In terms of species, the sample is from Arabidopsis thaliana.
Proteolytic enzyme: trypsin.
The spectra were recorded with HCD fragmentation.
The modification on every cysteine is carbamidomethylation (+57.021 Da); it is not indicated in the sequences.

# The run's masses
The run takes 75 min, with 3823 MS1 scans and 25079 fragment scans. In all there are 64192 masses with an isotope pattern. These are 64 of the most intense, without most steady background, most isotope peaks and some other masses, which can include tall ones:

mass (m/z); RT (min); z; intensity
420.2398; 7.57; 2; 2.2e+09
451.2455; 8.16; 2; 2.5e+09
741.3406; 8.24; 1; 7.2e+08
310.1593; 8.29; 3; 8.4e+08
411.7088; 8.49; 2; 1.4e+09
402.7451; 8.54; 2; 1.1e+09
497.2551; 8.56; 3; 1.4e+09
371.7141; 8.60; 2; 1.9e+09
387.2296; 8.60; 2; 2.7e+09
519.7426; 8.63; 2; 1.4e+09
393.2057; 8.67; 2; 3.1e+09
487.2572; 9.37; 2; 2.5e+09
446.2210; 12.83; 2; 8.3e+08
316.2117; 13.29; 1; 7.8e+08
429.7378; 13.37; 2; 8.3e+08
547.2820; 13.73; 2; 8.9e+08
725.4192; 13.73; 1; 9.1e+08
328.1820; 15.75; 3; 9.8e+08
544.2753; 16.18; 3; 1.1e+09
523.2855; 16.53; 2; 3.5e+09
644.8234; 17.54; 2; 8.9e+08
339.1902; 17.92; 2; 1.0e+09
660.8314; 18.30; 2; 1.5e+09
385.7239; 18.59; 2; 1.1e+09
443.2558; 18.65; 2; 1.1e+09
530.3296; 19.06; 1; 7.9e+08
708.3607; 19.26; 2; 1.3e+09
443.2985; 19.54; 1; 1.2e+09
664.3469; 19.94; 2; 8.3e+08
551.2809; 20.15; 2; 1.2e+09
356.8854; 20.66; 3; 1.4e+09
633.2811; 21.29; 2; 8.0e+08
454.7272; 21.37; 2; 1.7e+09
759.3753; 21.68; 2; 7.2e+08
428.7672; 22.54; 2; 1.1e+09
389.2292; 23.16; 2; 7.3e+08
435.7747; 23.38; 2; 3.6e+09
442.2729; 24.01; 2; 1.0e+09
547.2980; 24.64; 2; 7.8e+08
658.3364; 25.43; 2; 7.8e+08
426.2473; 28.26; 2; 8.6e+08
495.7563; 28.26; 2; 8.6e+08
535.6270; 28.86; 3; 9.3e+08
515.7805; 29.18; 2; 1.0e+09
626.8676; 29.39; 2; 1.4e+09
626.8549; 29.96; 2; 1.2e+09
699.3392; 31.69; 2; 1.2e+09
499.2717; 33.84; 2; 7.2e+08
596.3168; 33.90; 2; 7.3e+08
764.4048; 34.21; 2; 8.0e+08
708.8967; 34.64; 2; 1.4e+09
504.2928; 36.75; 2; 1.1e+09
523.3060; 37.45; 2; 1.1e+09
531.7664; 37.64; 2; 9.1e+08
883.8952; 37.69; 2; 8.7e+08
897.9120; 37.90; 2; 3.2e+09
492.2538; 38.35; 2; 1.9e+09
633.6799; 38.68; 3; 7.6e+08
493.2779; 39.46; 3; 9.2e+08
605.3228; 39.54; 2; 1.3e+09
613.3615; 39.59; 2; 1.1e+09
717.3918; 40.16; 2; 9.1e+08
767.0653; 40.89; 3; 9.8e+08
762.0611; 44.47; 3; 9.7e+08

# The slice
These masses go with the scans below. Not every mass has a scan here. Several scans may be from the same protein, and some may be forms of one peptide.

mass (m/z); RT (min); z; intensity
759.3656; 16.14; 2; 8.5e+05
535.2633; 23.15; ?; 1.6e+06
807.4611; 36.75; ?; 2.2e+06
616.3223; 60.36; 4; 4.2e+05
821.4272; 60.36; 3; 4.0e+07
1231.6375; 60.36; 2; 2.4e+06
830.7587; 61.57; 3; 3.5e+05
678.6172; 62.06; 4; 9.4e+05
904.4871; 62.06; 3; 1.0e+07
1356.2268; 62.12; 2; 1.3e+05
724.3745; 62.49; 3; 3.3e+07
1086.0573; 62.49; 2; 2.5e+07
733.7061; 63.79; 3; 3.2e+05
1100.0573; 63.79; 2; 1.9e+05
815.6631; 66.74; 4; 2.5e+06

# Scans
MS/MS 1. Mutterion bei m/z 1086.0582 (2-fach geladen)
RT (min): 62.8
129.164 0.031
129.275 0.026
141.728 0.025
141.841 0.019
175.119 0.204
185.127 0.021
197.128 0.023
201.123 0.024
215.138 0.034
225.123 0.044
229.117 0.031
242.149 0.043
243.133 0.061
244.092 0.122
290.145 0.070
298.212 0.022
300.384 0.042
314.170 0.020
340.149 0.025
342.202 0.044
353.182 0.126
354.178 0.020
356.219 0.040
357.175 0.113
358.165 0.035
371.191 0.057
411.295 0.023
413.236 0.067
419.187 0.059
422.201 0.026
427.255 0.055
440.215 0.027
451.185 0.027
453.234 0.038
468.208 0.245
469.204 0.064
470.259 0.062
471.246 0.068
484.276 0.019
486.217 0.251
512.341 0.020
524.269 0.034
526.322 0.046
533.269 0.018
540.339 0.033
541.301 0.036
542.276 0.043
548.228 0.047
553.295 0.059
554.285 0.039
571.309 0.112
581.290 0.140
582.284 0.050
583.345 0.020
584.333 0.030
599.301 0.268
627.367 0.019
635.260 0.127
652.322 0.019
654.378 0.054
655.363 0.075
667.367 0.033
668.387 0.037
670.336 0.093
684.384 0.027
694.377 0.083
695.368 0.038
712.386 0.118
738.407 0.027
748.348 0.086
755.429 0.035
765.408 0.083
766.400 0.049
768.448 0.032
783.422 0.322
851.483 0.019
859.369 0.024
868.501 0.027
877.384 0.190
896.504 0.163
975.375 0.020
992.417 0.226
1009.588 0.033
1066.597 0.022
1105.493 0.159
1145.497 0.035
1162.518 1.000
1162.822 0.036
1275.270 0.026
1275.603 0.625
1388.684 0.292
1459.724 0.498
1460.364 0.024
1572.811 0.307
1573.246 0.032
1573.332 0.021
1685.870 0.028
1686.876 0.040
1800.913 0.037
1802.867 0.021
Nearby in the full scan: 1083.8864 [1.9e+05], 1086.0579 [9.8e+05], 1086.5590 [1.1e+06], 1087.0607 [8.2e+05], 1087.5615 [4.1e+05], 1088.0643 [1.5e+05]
Interpretation: ELQDIIAILGLDELSEEDR - 0.99
From: ATP synthase subunit beta, chloroplastic (atpB, P19366)
Fragment ions: 175.119 = y1; 290.145 = y2; 419.187 = y3; 548.228 = y4; 635.260 = y5; 748.348 = y6; 877.384 = y7; 992.417 = y8; 1105.493 = y9; 1162.518 = y10; 1275.603 = y11; 1388.684 = y12; 1459.724 = y13; 1572.811 = y14; 1800.913 = y16; 243.133 = b2; 371.191 = b3; 486.217 = b4; 599.301 = b5; 712.386 = b6; 783.422 = b7; 896.504 = b8; 1009.588 = b9; 859.369 = y7-H2O; 1145.497 = y10-NH3; 225.123 = b2-H2O; 353.182 = b3-H2O; 468.208 = b4-H2O; 581.290 = b5-H2O; 694.377 = b6-H2O; 765.408 = b7-H2O; 766.400 = b7-NH3; 215.138 = a2; 571.309 = a5; 755.429 = a7; 185.127 = internal IA; 201.123 = internal LS; 229.117 = internal DI; 242.149 = internal LQ; 244.092 = internal QD; 298.212 = internal IIA; 342.202 = internal DII; 357.175 = internal LQD; 411.295 = internal IIAI; 413.236 = internal DIIA; 470.259 = internal LQDI; 471.246 = internal LDEL

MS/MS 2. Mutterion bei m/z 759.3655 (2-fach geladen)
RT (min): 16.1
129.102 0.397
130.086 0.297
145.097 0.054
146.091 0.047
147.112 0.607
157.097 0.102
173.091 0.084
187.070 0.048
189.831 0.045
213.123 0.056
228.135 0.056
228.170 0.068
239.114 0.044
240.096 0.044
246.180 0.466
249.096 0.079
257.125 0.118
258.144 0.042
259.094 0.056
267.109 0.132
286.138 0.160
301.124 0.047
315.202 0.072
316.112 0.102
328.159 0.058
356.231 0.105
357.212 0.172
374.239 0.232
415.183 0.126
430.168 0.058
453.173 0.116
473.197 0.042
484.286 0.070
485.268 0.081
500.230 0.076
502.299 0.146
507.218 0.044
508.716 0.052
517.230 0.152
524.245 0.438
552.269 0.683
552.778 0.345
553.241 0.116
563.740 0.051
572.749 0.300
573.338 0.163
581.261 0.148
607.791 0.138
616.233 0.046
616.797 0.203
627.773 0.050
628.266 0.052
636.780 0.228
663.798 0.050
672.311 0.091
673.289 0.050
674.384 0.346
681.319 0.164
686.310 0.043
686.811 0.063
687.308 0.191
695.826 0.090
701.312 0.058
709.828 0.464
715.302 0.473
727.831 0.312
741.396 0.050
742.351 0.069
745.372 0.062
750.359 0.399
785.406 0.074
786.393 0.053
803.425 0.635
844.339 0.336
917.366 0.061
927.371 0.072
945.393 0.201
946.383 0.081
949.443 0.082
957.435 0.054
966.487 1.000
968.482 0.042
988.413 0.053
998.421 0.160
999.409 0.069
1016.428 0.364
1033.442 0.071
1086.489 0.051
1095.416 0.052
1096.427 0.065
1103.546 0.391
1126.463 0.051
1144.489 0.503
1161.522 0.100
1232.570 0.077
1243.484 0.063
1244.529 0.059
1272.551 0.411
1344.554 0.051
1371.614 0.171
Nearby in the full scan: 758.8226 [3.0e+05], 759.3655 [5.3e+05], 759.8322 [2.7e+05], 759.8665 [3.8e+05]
Interpretation: VGEEHYETAQQVK - 0.99
From: ATP synthase subunit beta, chloroplastic (atpB, P19366)
Fragment ions: 147.112 = y1; 246.180 = y2; 374.239 = y3; 502.299 = y4; 573.338 = y5; 674.384 = y6; 803.425 = y7; 966.487 = y8; 1103.546 = y9; 616.797 = y10^2+; 681.319 = y11^2+; 709.828 = y12^2+; 157.097 = b2; 286.138 = b3; 415.183 = b4; 715.302 = b6; 844.339 = b7; 945.393 = b8; 473.197 = b8^2+; 1016.428 = b9; 508.716 = b9^2+; 1144.489 = b10; 572.749 = b10^2+; 1272.551 = b11; 636.780 = b11^2+; 1371.614 = b12; 686.310 = b12^2+; 130.086 = y1-NH3; 228.170 = y2-H2O; 356.231 = y3-H2O; 357.212 = y3-NH3; 484.286 = y4-H2O; 485.268 = y4-NH3; 785.406 = y7-H2O; 786.393 = y7-NH3; 607.791 = y10-H2O^2+; 672.311 = y11-H2O^2+; 701.312 = y12-NH3^2+; 927.371 = b8-H2O; 998.421 = b9-H2O; 563.740 = b10-H2O^2+; 627.773 = b11-H2O^2+; 628.266 = b11-NH3^2+; 129.102 = a2; 258.144 = a3; 687.308 = a6; 750.359 = parent-H2O^2+; 145.097 = internal TA-CO; 173.091 = internal TA; 187.070 = internal GE; 228.135 = internal QV; 239.114 = internal EH-CO; 249.096 = internal EH-H2O; 257.125 = internal QQ; 259.094 = internal EE; 267.109 = internal EH; 316.112 = internal GEE; 328.159 = internal AQQ; 430.168 = internal EHY; 453.173 = internal GEEH; 686.811 = b12^2+ 13C

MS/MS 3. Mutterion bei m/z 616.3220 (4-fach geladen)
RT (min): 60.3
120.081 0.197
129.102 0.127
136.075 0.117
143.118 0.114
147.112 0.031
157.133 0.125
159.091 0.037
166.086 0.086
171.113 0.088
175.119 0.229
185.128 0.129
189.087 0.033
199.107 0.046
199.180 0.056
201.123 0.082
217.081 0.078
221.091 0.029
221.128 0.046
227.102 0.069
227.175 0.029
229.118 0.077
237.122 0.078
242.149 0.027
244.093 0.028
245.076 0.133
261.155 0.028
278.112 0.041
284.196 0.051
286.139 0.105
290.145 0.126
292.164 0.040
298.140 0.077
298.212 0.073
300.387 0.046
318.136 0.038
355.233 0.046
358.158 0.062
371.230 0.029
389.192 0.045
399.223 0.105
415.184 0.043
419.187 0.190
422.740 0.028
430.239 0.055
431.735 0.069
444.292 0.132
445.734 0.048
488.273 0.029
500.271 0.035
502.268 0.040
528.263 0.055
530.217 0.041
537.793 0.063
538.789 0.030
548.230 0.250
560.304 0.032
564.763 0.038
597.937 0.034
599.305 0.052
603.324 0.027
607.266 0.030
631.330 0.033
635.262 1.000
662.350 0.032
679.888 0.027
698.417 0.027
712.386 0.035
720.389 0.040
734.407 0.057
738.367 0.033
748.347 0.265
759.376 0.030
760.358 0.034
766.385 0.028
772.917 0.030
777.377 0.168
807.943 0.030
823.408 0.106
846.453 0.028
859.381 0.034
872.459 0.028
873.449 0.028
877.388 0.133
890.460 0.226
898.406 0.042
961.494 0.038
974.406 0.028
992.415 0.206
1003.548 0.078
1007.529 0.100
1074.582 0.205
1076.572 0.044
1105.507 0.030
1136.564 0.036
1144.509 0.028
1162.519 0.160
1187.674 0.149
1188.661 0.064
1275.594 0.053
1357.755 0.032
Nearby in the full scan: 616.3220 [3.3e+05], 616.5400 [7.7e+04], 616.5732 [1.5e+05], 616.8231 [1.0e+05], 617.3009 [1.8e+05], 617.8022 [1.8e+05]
Relative to scan 1, the neutral mass is about 291.16 Da heavier. Recurring here: scan 1's y4, y5, y6, y7, y8, y9, y10 and y11. Shifted by that mass: that scan's b3 to 662.350 (b5 here), b4 to 777.377 (b6 here), b5 to 890.460 (b7 here), b6 to 1003.548 (b8 here), b7 to 1074.582 (b9 here).
Interpretation: YKELQDIIAILGLDELSEEDR - 0.99
From: ATP synthase subunit beta, chloroplastic (atpB, P19366)
Fragment ions: 175.119 = y1; 290.145 = y2; 419.187 = y3; 548.230 = y4; 635.262 = y5; 318.136 = y5^2+; 748.347 = y6; 877.388 = y7; 992.415 = y8; 1105.507 = y9; 1162.519 = y10; 1275.594 = y11; 292.164 = b2; 662.350 = b5; 777.377 = b6; 389.192 = b6^2+; 890.460 = b7; 445.734 = b7^2+; 1003.548 = b8; 1074.582 = b9; 537.793 = b9^2+; 1187.674 = b10; 530.217 = y4-H2O; 859.381 = y7-H2O; 974.406 = y8-H2O; 1144.509 = y10-H2O; 143.118 = internal LG-CO; 157.133 = internal IA-CO; 171.113 = internal LG; 185.128 = internal IA; 189.087 = internal SE-CO; 199.180 = internal II-CO; 201.123 = internal LS; 217.081 = internal SE; 227.175 = internal II; 229.118 = internal DI; 242.149 = internal LQ; 244.093 = internal QD; 245.076 = internal DE; 284.196 = internal ILG; 286.139 = internal GLD; 298.212 = internal IIA; 355.233 = internal AILG; 358.158 = internal LDE; 371.230 = internal KEL; 399.223 = internal LGLD; 415.184 = internal GLDE; 136.075 = immonium Y

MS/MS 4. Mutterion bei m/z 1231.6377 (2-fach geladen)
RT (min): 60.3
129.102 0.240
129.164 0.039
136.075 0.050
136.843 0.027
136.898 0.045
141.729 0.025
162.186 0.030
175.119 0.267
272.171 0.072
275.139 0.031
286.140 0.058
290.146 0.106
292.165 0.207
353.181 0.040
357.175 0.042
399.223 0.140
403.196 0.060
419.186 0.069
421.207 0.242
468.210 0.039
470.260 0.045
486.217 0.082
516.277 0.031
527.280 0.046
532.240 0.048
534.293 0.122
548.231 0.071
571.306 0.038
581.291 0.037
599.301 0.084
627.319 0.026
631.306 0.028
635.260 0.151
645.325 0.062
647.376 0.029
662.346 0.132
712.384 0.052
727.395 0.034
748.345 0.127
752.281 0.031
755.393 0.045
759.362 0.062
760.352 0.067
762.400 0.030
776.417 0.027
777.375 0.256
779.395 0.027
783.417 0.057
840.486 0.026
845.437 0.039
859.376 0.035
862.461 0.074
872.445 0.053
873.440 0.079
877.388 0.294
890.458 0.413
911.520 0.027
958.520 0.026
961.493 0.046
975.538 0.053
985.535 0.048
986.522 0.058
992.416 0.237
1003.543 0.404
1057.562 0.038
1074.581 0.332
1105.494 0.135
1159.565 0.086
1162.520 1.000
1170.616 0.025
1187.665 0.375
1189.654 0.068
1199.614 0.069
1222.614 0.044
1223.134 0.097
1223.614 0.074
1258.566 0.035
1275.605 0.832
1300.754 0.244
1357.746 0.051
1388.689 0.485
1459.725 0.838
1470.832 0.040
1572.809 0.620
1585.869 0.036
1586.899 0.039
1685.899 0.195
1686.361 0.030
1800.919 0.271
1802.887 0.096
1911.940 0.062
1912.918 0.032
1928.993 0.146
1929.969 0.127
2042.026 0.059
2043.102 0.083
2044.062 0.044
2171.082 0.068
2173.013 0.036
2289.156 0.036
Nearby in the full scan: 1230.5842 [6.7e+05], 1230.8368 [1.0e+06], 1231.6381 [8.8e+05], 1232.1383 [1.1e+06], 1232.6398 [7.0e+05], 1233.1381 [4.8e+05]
Same neutral mass as scan 3, in a different charge state and at about the same time. Shared peaks include scan 3's y4, y5, y6, y7, y8, y9, y10 and y11.
Interpretation: YKELQDIIAILGLDELSEEDR - 0.99
From: ATP synthase subunit beta, chloroplastic (atpB, P19366)
Fragment ions: 175.119 = y1; 290.146 = y2; 419.186 = y3; 548.231 = y4; 635.260 = y5; 748.345 = y6; 877.388 = y7; 992.416 = y8; 1105.494 = y9; 1162.520 = y10; 1275.605 = y11; 1388.689 = y12; 1459.725 = y13; 1572.809 = y14; 1685.899 = y15; 1800.919 = y16; 1928.993 = y17; 2171.082 = y19; 292.165 = b2; 421.207 = b3; 534.293 = b4; 662.346 = b5; 777.375 = b6; 890.458 = b7; 1003.543 = b8; 1074.581 = b9; 1187.665 = b10; 1300.754 = b11; 1585.869 = b14; 2044.062 = b18; 859.376 = y7-H2O; 1258.566 = y11-NH3; 1911.940 = y17-NH3; 275.139 = b2-NH3; 403.196 = b3-H2O; 516.277 = b4-H2O; 645.325 = b5-NH3; 759.362 = b6-H2O; 760.352 = b6-NH3; 872.445 = b7-H2O; 873.440 = b7-NH3; 985.535 = b8-H2O; 986.522 = b8-NH3; 1057.562 = b9-NH3; 862.461 = a7; 1223.134 = parent-NH3^2+; 286.140 = internal GLD; 357.175 = internal LQD; 399.223 = internal LGLD; 470.260 = internal LQDI; 486.217 = internal ELQD; 136.075 = immonium Y

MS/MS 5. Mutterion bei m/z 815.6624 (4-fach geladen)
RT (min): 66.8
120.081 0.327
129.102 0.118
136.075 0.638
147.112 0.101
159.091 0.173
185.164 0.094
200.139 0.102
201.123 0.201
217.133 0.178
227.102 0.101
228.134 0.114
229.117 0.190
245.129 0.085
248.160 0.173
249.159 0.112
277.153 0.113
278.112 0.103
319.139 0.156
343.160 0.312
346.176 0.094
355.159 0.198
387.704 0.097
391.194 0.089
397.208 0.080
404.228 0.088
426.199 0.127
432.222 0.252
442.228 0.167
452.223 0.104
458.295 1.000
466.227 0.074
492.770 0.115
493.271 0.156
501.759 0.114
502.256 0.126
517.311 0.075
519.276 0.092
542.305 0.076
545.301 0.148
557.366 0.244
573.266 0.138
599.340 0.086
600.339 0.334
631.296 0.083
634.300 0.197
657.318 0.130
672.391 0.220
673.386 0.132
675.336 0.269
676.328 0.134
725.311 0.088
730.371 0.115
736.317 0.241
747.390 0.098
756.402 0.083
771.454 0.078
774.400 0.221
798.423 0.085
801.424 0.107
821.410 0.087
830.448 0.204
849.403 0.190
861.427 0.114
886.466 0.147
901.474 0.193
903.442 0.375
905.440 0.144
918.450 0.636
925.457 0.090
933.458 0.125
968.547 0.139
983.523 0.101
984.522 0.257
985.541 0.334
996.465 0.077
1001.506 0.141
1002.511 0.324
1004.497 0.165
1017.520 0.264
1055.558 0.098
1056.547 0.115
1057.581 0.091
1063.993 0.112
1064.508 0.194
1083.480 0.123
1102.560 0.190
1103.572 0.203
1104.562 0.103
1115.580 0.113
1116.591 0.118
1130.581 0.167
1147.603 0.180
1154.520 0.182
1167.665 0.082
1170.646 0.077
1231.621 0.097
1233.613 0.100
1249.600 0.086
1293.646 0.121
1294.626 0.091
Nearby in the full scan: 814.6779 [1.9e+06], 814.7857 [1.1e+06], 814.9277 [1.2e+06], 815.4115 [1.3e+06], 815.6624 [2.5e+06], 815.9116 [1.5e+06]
Interpretation: GFNLILSGEFDSLPEQAFYLVGNIDEATAK at M+1 - 0.90
From: ATP synthase subunit beta, chloroplastic (atpB, P19366)
Fragment ions: 147.112 = y1; 519.276 = y5; 634.300 = y6; 747.390 = y7; 861.427 = y8; 918.450 = y9; 1017.520 = y10; 1293.646 = y12; 933.458 = y17^2+; 319.139 = b3; 432.222 = b4; 545.301 = b5; 129.102 = y1-H2O; 200.139 = y2-H2O; 201.123 = y2-NH3; 502.256 = y5-NH3; 730.371 = y7-NH3; 404.228 = a4; 517.311 = a5; 343.160 = internal NID; 355.159 = internal PEQ; 426.199 = internal PEQA; 573.266 = internal PEQAF; 120.081 = immonium F; 136.075 = immonium Y

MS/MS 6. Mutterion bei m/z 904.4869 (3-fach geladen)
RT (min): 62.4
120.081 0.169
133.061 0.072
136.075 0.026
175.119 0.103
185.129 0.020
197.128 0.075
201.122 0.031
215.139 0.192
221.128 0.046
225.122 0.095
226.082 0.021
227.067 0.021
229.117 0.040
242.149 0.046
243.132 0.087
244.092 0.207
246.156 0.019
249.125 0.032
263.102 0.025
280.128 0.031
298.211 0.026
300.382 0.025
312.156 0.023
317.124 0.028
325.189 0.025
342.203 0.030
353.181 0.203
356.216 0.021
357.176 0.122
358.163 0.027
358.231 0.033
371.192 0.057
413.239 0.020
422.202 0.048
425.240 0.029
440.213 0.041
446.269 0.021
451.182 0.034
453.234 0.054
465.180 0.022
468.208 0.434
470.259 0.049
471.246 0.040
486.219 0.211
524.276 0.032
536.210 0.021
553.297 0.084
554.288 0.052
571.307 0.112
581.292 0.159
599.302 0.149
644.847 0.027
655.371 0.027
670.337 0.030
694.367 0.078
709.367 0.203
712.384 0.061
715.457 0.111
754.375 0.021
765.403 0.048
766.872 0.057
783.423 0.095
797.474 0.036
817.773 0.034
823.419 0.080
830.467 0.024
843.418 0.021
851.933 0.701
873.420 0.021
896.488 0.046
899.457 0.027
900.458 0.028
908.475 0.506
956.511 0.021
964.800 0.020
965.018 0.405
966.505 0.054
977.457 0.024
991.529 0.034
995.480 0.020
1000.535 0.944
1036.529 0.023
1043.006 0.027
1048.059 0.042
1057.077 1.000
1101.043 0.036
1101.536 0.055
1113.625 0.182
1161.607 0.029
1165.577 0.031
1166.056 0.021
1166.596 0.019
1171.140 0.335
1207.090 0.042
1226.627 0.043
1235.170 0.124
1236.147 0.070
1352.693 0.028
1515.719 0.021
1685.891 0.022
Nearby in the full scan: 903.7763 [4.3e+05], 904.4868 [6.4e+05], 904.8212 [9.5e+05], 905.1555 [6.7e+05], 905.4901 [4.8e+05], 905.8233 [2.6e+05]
Against scan 1, this peptide measures about 540.34 Da heavier. The peaks in common include that scan's b2, b3, b4, b5, b6, b7 and y1.
Interpretation: ELQDIIAILGLDELSEEDRLTVAR - 0.99
From: ATP synthase subunit beta, chloroplastic (atpB, P19366)
Fragment ions: 175.119 = y1; 246.156 = y2; 446.269 = y4; 715.457 = y6; 358.231 = y6^2+; 644.847 = y11^2+; 709.367 = y12^2+; 823.419 = y14^2+; 851.933 = y15^2+; 908.475 = y16^2+; 965.018 = y17^2+; 1000.535 = y18^2+; 1057.077 = y19^2+; 1113.625 = y20^2+; 1171.140 = y21^2+; 1235.170 = y22^2+; 243.132 = b2; 371.192 = b3; 486.219 = b4; 599.302 = b5; 712.384 = b6; 783.423 = b7; 1515.719 = y13-NH3; 843.418 = y15-NH3^2+; 956.511 = y17-NH3^2+; 991.529 = y18-H2O^2+; 225.122 = b2-H2O; 353.181 = b3-H2O; 468.208 = b4-H2O; 581.292 = b5-H2O; 215.139 = a2; 571.307 = a5; 185.129 = internal IA; 201.122 = internal LS; 229.117 = internal DI; 242.149 = internal LQ; 244.092 = internal QD; 298.211 = internal IIA; 342.203 = internal DII; 357.176 = internal LQD; 358.163 = internal LDE; 413.239 = internal DIIA; 470.259 = internal LQDI; 471.246 = internal LDEL

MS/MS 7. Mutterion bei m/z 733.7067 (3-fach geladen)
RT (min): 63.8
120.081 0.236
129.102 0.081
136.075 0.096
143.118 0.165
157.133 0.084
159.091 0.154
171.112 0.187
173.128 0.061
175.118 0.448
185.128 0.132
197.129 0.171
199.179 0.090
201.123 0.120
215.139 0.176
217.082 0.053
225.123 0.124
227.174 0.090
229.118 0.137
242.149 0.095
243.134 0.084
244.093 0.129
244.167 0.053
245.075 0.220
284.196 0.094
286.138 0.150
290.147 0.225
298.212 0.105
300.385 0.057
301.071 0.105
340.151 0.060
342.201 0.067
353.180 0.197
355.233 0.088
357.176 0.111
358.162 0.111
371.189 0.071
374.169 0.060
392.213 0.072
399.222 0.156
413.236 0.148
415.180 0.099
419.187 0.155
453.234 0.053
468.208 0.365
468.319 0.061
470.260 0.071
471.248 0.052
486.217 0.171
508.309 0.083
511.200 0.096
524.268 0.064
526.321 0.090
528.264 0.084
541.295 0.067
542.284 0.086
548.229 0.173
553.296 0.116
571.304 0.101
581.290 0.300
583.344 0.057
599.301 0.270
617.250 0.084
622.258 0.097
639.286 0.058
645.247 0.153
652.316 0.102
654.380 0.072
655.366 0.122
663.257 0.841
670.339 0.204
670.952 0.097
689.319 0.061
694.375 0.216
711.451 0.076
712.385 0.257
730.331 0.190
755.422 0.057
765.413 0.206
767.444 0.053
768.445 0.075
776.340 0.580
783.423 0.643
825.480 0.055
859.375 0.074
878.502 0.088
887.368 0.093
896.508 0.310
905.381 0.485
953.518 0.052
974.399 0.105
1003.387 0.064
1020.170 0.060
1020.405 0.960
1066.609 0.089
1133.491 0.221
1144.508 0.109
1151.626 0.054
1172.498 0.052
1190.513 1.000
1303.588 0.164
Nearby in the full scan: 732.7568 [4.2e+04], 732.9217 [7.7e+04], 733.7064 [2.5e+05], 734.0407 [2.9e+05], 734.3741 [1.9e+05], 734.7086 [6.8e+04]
Against scan 1, this peptide measures about 28.00 Da heavier. Shared peaks include that scan's b5, b6, b7, b8, y1, y2, y3 and y4. Shifted by that mass: scan 1's y5 to 663.257, y6 to 776.340, y7 to 905.381, y8 to 1020.405, y9 to 1133.491.
Interpretation: ELQDIIAILGLDELS[+27.9949]EEDR - 0.90
From: ATP synthase subunit beta, chloroplastic (atpB, P19366)
Fragment ions: 175.118 = y1; 290.147 = y2; 419.187 = y3; 548.229 = y4; 663.257 = y5; 776.340 = y6; 905.381 = y7; 1020.405 = y8; 1133.491 = y9; 1190.513 = y10; 1303.588 = y11; 243.134 = b2; 371.189 = b3; 486.217 = b4; 599.301 = b5; 712.385 = b6; 783.423 = b7; 896.508 = b8; 1066.609 = b10; 645.247 = y5-H2O; 887.368 = y7-H2O; 1003.387 = y8-NH3; 1172.498 = y10-H2O; 225.123 = b2-H2O; 353.180 = b3-H2O; 468.208 = b4-H2O; 581.290 = b5-H2O; 694.375 = b6-H2O; 765.413 = b7-H2O; 878.502 = b8-H2O; 215.139 = a2; 571.304 = a5; 755.422 = a7; 143.118 = internal LG-CO; 157.133 = internal IA-CO; 171.112 = internal LG; 185.128 = internal IA; 199.179 = internal II-CO; 201.123 = internal DI-CO; 217.082 = internal DE-CO; 227.174 = internal II; 229.118 = internal DI; 242.149 = internal LQ; 244.093 = internal QD; 245.075 = internal DE; 284.196 = internal ILG; 286.138 = internal GLD; 298.212 = internal IIA; 340.151 = internal LDE-H2O; 342.201 = internal DII; 355.233 = internal AILG; 357.176 = internal LQD; 358.162 = internal LDE; 399.222 = internal LGLD; 413.236 = internal DIIA; 415.180 = internal GLDE; 470.260 = internal LQDI

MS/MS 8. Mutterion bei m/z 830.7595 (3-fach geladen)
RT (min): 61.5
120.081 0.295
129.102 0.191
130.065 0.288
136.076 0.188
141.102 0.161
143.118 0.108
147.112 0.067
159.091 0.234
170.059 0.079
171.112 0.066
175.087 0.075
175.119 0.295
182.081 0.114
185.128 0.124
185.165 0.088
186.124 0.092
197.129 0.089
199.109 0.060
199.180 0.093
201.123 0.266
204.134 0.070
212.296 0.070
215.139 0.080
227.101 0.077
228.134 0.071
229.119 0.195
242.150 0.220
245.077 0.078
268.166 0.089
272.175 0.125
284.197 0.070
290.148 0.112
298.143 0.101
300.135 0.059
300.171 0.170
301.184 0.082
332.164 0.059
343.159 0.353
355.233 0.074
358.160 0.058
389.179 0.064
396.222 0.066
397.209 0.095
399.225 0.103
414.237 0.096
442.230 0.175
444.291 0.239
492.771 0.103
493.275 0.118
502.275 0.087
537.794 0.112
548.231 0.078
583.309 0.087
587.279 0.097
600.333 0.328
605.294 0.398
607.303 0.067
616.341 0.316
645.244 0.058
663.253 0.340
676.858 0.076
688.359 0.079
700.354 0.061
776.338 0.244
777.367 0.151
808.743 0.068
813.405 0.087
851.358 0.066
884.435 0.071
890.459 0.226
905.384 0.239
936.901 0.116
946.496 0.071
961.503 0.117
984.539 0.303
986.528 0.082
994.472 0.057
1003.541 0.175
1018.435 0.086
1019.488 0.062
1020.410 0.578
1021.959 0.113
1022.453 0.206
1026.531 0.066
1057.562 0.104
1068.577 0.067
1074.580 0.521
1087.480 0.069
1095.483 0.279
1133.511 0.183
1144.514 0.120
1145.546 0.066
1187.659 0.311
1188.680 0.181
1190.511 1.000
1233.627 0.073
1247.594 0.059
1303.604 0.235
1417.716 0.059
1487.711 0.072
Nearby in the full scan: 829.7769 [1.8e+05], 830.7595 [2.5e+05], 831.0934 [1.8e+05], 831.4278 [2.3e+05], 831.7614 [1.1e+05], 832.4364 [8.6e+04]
Compared with scan 4, this peptide measures about 28.00 Da heavier. Recurring here: that scan's b6, b7, b8, b9, b10, y1, y2 and y4. Shifted by that mass: scan 4's y5 to 663.253, y6 to 776.338, y7 to 905.384, y8 to 1020.410, y9 to 1133.511.
Interpretation: YKELQDIIAILGLDELS[+27.9949]EEDR - 0.90
From: ATP synthase subunit beta, chloroplastic (atpB, P19366)
Fragment ions: 175.119 = y1; 290.148 = y2; 548.231 = y4; 663.253 = y5; 776.338 = y6; 905.384 = y7; 1020.410 = y8; 1133.511 = y9; 1190.511 = y10; 1303.604 = y11; 1487.711 = y13; 777.367 = b6; 890.459 = b7; 1003.541 = b8; 502.275 = b8^2+; 1074.580 = b9; 537.794 = b9^2+; 1187.659 = b10; 645.244 = y5-H2O; 1026.531 = y18-H2O^2+; 986.528 = b8-NH3; 493.275 = b8-H2O^2+; 1057.562 = b9-NH3; 284.197 = internal ILG; 355.233 = internal AILG; 358.160 = internal LDE; 399.225 = internal LGLD; 136.076 = immonium Y

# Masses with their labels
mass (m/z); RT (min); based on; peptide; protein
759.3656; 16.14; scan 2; VGEEHYETAQQVK; atpB
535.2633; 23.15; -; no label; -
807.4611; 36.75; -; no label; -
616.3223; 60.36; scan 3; YKELQDIIAILGLDELSEEDR; atpB
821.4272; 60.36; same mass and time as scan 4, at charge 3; YKELQDIIAILGLDELSEEDR; atpB
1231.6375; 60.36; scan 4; YKELQDIIAILGLDELSEEDR; atpB
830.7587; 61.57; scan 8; YKELQDIIAILGLDELS[+27.9949]EEDR; atpB
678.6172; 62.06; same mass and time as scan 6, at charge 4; ELQDIIAILGLDELSEEDRLTVAR; atpB
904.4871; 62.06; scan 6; ELQDIIAILGLDELSEEDRLTVAR; atpB
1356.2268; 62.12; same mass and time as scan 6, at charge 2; ELQDIIAILGLDELSEEDRLTVAR; atpB
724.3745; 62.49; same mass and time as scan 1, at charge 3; ELQDIIAILGLDELSEEDR; atpB
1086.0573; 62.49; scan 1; ELQDIIAILGLDELSEEDR; atpB
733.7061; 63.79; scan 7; ELQDIIAILGLDELS[+27.9949]EEDR; atpB
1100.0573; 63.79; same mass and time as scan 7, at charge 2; ELQDIIAILGLDELS[+27.9949]EEDR; atpB
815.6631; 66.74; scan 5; GFNLILSGEFDSLPEQAFYLVGNIDEATAK at M+1; atpB

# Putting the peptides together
- Scans 1, 2, 3, 4, 5, 6, 7 and 8: 5 peptides of ATP synthase subunit beta, chloroplastic (atpB, P19366). These scans cover residues 380-392, 398-423 and 457-486 of its 498 residues.